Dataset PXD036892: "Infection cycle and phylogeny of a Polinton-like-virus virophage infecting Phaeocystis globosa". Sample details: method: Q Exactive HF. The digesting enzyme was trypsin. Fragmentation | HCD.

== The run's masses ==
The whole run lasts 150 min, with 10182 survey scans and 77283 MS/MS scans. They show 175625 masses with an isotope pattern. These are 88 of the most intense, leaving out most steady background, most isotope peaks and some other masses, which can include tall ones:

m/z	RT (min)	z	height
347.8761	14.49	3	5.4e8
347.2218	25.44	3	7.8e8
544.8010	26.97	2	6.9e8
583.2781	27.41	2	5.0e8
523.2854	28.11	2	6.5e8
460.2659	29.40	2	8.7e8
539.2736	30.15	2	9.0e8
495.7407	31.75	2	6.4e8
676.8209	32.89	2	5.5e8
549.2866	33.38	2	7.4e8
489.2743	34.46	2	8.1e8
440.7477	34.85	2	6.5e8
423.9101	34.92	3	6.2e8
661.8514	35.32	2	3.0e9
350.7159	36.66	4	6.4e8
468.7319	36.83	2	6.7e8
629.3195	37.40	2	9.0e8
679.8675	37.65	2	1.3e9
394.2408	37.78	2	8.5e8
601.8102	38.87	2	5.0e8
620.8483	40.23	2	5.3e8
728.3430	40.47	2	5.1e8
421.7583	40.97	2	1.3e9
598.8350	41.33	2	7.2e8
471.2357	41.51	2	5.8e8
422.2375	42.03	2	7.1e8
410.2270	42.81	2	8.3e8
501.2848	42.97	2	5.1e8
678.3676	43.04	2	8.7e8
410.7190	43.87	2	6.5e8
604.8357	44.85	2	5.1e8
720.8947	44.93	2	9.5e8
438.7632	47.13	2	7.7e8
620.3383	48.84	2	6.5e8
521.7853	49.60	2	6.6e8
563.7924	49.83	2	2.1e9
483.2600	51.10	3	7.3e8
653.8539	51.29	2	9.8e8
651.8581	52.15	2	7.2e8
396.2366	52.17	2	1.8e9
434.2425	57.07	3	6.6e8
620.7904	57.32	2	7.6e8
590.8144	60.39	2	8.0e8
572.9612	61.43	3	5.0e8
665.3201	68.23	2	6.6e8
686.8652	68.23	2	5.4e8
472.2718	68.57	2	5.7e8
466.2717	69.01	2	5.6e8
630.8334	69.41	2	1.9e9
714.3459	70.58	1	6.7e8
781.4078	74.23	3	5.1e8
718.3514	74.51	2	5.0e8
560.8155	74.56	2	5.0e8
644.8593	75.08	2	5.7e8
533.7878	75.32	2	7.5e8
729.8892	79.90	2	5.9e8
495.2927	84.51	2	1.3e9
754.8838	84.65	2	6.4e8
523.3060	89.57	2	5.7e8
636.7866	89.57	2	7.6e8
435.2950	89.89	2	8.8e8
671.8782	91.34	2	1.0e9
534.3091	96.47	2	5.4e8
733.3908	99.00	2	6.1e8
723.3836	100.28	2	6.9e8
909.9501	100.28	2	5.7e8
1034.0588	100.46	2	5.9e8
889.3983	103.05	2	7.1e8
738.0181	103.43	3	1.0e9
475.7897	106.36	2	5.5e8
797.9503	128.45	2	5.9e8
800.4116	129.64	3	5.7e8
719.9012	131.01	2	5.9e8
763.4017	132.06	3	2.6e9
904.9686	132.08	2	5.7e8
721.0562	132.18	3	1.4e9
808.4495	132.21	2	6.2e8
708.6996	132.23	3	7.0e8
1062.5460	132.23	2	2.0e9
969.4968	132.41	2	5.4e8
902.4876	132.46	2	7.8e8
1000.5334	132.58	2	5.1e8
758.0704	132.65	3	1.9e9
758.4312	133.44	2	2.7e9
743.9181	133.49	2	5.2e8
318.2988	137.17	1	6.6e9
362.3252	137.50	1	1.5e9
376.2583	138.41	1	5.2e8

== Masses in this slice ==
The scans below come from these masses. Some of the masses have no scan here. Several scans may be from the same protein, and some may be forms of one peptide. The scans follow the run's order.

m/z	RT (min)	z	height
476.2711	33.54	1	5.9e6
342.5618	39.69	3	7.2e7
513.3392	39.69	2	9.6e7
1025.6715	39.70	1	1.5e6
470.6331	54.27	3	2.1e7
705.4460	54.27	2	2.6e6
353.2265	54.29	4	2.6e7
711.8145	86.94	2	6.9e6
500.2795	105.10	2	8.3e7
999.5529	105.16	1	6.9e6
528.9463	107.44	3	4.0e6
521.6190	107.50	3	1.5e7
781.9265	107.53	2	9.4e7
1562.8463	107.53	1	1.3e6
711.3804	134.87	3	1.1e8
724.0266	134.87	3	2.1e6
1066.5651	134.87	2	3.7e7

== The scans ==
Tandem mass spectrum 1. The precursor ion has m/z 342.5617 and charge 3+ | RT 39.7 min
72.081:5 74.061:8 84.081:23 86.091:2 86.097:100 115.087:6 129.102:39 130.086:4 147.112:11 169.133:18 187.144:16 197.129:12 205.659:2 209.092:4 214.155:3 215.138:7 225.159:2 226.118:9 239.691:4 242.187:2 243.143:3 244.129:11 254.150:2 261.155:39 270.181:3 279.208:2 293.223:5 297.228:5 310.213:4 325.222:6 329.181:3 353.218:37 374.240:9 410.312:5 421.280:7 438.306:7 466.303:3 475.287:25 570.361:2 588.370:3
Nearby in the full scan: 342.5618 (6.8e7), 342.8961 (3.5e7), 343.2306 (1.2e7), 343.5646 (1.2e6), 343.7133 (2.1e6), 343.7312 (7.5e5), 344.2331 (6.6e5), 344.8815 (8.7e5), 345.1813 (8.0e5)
Plausible peptides: {"IKPVITINK": "99%"}
Fragment assignments: 72.081: V immonium, 74.061: y1++, 84.081: K-NH3 immonium, 86.097: L/I immonium, 129.102: y1-H2O+, 130.086: y1-NH3+, 147.112: y1+, 169.133: int(PV-CO), 187.144: int(IT-CO), 197.129: int(PV), 215.138: int(IT), 225.159: b2-NH3+, 242.187: b2+, 243.143: y2-H2O+, 244.129: y2-NH3+, 261.155: y2+, 310.213: int(PVI), 325.222: int(KPV), 329.181: int(TIN), 374.240: y3+, 410.312: a4+, 421.280: b4-NH3+, 438.306: b4+, 475.287: y4+, 570.361: y5-H2O+, 588.370: y5+

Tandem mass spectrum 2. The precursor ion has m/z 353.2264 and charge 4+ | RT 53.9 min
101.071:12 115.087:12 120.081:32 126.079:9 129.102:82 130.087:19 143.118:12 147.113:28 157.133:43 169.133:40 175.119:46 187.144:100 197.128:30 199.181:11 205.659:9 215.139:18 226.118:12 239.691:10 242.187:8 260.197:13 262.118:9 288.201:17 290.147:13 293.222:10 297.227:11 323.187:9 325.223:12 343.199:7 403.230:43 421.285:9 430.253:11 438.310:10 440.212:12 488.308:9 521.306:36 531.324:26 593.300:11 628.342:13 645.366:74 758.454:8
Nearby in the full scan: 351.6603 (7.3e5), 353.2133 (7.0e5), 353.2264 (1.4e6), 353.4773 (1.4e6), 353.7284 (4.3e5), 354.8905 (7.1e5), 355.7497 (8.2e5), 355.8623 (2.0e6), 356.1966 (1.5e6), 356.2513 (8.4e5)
Relative to scan 1, this peptide measures about 384.21 Da heavier. Shared peaks include that scan's b2+ and b4+. Shifted by that mass: that scan's y1+ to 531.324 (y4+ here), y2+ to 645.366 (y5+ here), y3+ to 758.454 (y6+ here).
Plausible peptides: {"IKPVITINKLDR": "99%"}
Fragment assignments: 175.119: y1+, 242.187: b2+, 290.147: y2+, 323.187: y5++, 325.223: int(KPV), 403.230: y3+, 421.285: b4-NH3+, 430.253: y7++, 438.310: b4+, 531.324: y4+, 628.342: y5-NH3+, 645.366: y5+, 758.454: y6+

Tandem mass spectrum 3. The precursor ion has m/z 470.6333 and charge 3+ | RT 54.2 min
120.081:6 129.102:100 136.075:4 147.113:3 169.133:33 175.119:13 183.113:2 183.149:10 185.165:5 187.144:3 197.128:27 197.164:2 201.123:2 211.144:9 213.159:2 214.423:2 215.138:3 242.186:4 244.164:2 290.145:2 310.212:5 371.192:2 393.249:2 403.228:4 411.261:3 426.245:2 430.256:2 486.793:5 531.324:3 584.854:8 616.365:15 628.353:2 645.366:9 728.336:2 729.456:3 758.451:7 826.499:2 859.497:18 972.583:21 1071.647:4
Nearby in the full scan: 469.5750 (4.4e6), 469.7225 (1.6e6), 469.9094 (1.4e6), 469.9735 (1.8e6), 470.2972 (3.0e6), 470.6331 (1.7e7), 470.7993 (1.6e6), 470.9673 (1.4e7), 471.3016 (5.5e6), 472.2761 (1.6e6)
Same neutral mass as scan 2, at another charge and at about the same time. The peaks in common include that scan's b2+, y1+, y2+, y3+, y4+, y5+, y6+ and y7++.
Plausible peptides: {"IKPVITINKLDR": "99%"}
Fragment assignments: 175.119: y1+, 211.144: b4-NH3++, 242.186: b2+, 290.145: y2+, 310.212: int(PVI), 403.228: y3+, 411.261: int(PVIT), 430.256: y7++, 486.793: y8++, 531.324: y4+, 584.854: y10++, 645.366: y5+, 758.451: y6+, 859.497: y7+, 972.583: y8+, 1071.647: y9+

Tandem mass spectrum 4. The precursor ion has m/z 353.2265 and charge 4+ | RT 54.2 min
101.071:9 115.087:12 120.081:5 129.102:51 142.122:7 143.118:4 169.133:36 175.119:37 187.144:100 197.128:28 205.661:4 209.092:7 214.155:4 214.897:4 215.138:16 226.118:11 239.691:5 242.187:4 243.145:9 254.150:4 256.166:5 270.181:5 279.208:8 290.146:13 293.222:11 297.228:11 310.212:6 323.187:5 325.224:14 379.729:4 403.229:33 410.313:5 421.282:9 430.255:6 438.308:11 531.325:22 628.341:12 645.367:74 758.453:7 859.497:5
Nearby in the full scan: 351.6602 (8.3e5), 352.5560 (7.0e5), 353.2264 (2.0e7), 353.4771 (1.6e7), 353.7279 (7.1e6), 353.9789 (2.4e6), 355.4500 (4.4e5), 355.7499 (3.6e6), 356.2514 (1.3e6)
The same precursor as scan 2 and at about the same time. The peaks in common include that scan's y1+, y2+, y3+, y4+, y5+, y5++, y6+ and y7++.
Plausible peptides: {"IKPVITINKLDR": "99%"}
Fragment assignments: 175.119: y1+, 242.187: b2+, 290.146: y2+, 310.212: int(PVI), 323.187: y5++, 325.224: int(KPV), 379.729: y6++, 403.229: y3+, 410.313: a4+, 421.282: b4-NH3+, 430.255: y7++, 438.308: b4+, 531.325: y4+, 628.341: y5-NH3+, 645.367: y5+, 758.453: y6+, 859.497: y7+

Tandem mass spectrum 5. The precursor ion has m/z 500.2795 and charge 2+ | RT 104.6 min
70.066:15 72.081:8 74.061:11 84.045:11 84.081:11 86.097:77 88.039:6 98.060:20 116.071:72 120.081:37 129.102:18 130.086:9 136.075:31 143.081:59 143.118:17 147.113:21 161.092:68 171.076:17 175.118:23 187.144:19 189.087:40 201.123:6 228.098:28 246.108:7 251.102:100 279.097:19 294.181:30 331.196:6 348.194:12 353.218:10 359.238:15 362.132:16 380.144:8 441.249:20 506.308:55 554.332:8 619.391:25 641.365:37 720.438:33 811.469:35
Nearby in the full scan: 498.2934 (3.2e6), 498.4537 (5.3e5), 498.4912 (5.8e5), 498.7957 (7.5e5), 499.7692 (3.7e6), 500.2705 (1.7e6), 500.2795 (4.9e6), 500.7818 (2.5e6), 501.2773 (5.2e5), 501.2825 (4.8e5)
Plausible peptides: {"STGISLFFK": "99%"}
Fragment assignments: 74.061: T immonium, 84.081: K-NH3 immonium, 86.097: L/I immonium, 120.081: F immonium, 129.102: y1-H2O+, 130.086: y1-NH3+, 147.113: y1+, 161.092: a2+, 171.076: b2-H2O+, 189.087: b2+, 201.123: int(IS), 228.098: b3-H2O+, 246.108: b3+, 294.181: y2+, 348.194: int(SLF), 441.249: y3+, 554.332: y4+, 641.365: y5+, 811.469: y7+
Apparently also in the isolation window: DYTLFALR (2+, m/z 499.77): 175.118: y1+, 279.097: b2+, 359.238: y3+, 380.144: b3+, 506.308: y4+, 619.391: y5+, 720.438: y6+

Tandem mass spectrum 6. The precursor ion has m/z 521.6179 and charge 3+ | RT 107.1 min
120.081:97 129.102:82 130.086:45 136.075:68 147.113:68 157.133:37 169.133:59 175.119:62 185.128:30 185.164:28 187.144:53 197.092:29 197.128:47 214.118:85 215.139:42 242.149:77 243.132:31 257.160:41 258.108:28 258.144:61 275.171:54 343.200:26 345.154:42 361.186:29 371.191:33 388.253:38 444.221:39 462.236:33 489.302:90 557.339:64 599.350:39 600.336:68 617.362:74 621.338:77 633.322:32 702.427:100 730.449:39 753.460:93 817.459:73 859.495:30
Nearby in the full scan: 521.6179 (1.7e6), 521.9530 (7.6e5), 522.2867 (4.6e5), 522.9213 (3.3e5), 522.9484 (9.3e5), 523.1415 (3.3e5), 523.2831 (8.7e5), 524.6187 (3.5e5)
Plausible peptides: {"VNFTIEELQTIQK": "99%"}
Fragment assignments: 120.081: F immonium, 129.102: y1-H2O+, 130.086: y1-NH3+, 147.113: y1+, 187.144: int(TI-CO), 197.092: b2-NH3+, 197.128: int(TI-H2O), 214.118: b2+, 215.139: int(TI), 242.149: int(LQ), 243.132: int(IE), 257.160: y2-H2O+, 258.144: y2-NH3+, 275.171: y2+, 343.200: int(LQT), 361.186: b3+, 371.191: int(ELQ), 388.253: y3+, 444.221: b4-H2O+, 462.236: b4+, 489.302: y4+, 599.350: y5-H2O+, 600.336: y5-NH3+, 617.362: y5+, 730.449: y6+, 859.495: y7+

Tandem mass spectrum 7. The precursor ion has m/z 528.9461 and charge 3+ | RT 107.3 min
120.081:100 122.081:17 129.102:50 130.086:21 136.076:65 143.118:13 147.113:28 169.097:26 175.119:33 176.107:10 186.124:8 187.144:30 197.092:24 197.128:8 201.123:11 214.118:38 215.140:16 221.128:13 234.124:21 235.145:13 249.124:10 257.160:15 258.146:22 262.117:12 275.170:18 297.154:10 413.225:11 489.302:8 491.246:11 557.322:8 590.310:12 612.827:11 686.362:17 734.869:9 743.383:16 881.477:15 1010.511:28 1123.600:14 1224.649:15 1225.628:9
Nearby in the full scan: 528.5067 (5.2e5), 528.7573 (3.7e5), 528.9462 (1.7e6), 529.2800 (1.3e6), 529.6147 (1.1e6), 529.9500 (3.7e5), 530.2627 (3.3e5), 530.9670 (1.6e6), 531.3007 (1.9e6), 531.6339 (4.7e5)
Against scan 6, this peptide measures about 21.98 Da heavier. The peaks in common include that scan's b2+, y1+, y2+ and y4+. Shifted by that mass: scan 6's y7+ to 881.477.
Plausible peptides: {"VNFTIEELQTIQK, carrying a sodium ion in place of a proton (+21.982 Da) at an undetermined site": "90%"}
Fragment assignments: 120.081: F immonium, 129.102: y1-H2O+, 130.086: y1-NH3+, 147.113: y1+, 186.124: a2+, 187.144: int(TI-CO), 197.092: b2-NH3+, 197.128: int(TI-H2O), 214.118: b2+, 215.140: int(TI), 221.128: int(FT-CO), 234.124: int(NF-CO), 249.124: int(FT), 257.160: y2-H2O+, 258.146: y2-NH3+, 262.117: int(NF), 275.170: y2+, 489.302: y4+, 612.827: y10++, 686.362: y11++, 734.869: y12-NH3++, 743.383: y12++, 881.477: y7+, 1010.511: y8+, 1123.600: y9+, 1224.649: y10+

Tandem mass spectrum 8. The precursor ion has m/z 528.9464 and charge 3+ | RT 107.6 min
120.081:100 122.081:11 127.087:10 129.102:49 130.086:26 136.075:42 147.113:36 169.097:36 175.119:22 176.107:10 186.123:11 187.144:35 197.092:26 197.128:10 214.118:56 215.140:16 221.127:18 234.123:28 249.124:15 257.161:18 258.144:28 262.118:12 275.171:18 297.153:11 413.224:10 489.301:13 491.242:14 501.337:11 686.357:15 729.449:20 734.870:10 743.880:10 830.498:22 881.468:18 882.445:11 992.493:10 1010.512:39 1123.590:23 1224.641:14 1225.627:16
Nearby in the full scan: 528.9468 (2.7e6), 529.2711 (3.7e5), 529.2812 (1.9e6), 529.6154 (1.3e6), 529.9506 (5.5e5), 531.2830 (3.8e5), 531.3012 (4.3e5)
The same precursor as scan 7 and at about the same time. Recurring here: that scan's y1+, y2+, y4+, y7+, y8+, y9+, y10+ and y11++.
Plausible peptides: {"VNFTIEELQTIQK and a sodium ion in place of a proton (+21.982 Da), position not fixed by the fragments": "90%"}
Fragment assignments: 120.081: F immonium, 129.102: y1-H2O+, 130.086: y1-NH3+, 147.113: y1+, 186.123: a2+, 187.144: int(TI-CO), 197.092: b2-NH3+, 197.128: int(TI-H2O), 214.118: b2+, 215.140: int(TI), 221.127: int(FT-CO), 234.123: int(NF-CO), 249.124: int(FT), 257.161: y2-H2O+, 258.144: y2-NH3+, 262.118: int(NF), 275.171: y2+, 489.301: y4+, 686.357: y11++, 734.870: y12-NH3++, 881.468: y7+, 992.493: y8-H2O+, 1010.512: y8+, 1123.590: y9+, 1224.641: y10+

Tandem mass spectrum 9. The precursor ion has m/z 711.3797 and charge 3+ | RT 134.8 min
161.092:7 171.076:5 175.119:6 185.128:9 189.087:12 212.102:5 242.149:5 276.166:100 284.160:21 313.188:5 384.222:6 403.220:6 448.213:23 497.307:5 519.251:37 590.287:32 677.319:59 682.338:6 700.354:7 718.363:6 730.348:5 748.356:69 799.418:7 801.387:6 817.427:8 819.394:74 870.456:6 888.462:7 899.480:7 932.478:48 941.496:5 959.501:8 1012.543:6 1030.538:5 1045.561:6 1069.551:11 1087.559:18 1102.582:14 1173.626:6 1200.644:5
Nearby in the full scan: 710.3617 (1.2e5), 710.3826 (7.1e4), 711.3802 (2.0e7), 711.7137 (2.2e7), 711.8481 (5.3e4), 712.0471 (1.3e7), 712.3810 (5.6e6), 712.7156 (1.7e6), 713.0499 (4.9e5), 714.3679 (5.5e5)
Plausible peptides: {"STLTDSLVAAAGIIAASAAGDTR": "99%"}
Fragment assignments: 161.092: a2+, 171.076: b2-H2O+, 175.119: y1+, 185.128: int(IA), 189.087: b2+, 242.149: int(VAA), 276.166: y2+, 284.160: b3-H2O+, 313.188: int(VAAA), 403.220: b4+, 448.213: y4+, 519.251: y5+, 590.287: y6+, 677.319: y7+, 700.354: b7-H2O+, 718.363: b7+, 730.348: y8-H2O+, 748.356: y8+, 799.418: b8-H2O+, 801.387: y9-H2O+, 817.427: b8+, 819.394: y9+, 870.456: b9-H2O+, 888.462: b9+, 932.478: y10+, 941.496: b10-H2O+, 959.501: b10+, 1030.538: b11+, 1045.561: y11+, 1069.551: b12-H2O+, 1087.559: b12+, 1102.582: y12+, 1173.626: y13+, 1200.644: b13+

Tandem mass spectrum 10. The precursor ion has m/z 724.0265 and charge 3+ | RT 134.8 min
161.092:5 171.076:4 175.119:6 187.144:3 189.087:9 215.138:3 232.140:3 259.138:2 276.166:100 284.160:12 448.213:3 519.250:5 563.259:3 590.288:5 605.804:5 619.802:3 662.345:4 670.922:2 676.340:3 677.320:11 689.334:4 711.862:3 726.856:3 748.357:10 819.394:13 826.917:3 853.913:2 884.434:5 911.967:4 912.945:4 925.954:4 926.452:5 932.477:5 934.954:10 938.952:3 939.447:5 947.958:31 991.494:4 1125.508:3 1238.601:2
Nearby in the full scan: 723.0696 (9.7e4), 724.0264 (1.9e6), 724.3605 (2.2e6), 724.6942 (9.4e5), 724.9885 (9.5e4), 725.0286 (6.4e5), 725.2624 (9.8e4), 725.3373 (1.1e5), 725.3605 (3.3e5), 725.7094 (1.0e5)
Plausible peptides: unassigned

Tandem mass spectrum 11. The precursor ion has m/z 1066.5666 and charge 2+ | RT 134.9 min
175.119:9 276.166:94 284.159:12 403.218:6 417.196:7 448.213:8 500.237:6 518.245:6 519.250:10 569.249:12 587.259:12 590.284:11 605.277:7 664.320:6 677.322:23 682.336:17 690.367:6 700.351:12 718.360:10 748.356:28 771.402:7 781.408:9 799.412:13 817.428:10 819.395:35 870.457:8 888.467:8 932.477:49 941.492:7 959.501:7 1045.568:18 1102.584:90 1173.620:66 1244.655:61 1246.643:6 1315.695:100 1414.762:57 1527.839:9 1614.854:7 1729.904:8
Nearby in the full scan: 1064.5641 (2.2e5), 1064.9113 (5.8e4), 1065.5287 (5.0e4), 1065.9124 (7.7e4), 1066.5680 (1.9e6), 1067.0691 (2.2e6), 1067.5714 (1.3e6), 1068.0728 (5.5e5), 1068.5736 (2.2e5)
The same neutral mass as scan 9, in a different charge state and at about the same time. Recurring here: that scan's y6+, y7+, y8+, y9+, y10+, y11+, y12+ and y13+.
Plausible peptides: {"STLTDSLVAAAGIIAASAAGDTR": "99%"}
Fragment assignments: 175.119: y1+, 276.166: y2+, 284.159: b3-H2O+, 403.218: b4+, 417.196: int(LTDS), 448.213: y4+, 500.237: b5-H2O+, 518.245: b5+, 519.250: y5+, 590.284: y6+, 605.277: b6+, 677.322: y7+, 690.367: a7+, 700.351: b7-H2O+, 718.360: b7+, 748.356: y8+, 799.412: b8-H2O+, 817.428: b8+, 819.395: y9+, 870.457: b9-H2O+, 888.467: b9+, 932.477: y10+, 941.492: b10-H2O+, 959.501: b10+, 1045.568: y11+, 1102.584: y12+, 1173.620: y13+, 1244.655: y14+, 1315.695: y15+, 1414.762: y16+, 1527.839: y17+, 1729.904: y19+

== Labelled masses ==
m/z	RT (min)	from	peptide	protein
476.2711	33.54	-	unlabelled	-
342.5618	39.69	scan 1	IKPVITINK	Tr-type G domain-containing protein (A0A7S0E0A0)
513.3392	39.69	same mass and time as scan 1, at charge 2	IKPVITINK	Tr-type G domain-containing protein (A0A7S0E0A0)
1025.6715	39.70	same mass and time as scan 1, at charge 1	IKPVITINK	Tr-type G domain-containing protein (A0A7S0E0A0)
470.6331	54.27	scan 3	IKPVITINKLDR	Tr-type G domain-containing protein (A0A7S0E0A0)
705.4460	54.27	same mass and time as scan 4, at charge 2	IKPVITINKLDR	Tr-type G domain-containing protein (A0A7S0E0A0)
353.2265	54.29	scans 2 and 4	IKPVITINKLDR	Tr-type G domain-containing protein (A0A7S0E0A0)
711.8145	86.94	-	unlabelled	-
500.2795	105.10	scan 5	STGISLFFK	Tr-type G domain-containing protein (A0A7S0E0A0)
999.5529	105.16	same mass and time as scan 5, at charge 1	STGISLFFK	Tr-type G domain-containing protein (A0A7S0E0A0)
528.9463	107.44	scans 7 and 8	VNFTIEELQTIQK plus a sodium ion in place of a proton (+21.982 Da), site not determined	Tr-type G domain-containing protein (A0A7S0E0A0)
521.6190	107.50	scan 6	VNFTIEELQTIQK	Tr-type G domain-containing protein (A0A7S0E0A0)
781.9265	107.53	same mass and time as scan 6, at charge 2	VNFTIEELQTIQK	Tr-type G domain-containing protein (A0A7S0E0A0)
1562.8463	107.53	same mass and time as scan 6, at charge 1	VNFTIEELQTIQK	Tr-type G domain-containing protein (A0A7S0E0A0)
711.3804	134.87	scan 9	STLTDSLVAAAGIIAASAAGDTR	Tr-type G domain-containing protein (A0A7S0E0A0)
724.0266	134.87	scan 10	unlabelled	-
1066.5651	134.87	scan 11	STLTDSLVAAAGIIAASAAGDTR	Tr-type G domain-containing protein (A0A7S0E0A0)

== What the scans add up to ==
- Scans 1, 2, 3, 4, 5, 6, 7, 8, 9 and 11: 5 peptides of Tr-type G domain-containing protein (PANT1444_LOCUS1157, A0A7S0E0A0, Phaeocystis antarctica). These scans cover residues 2-14, 33-55, 72-80 and 149-160 of its 849 residues.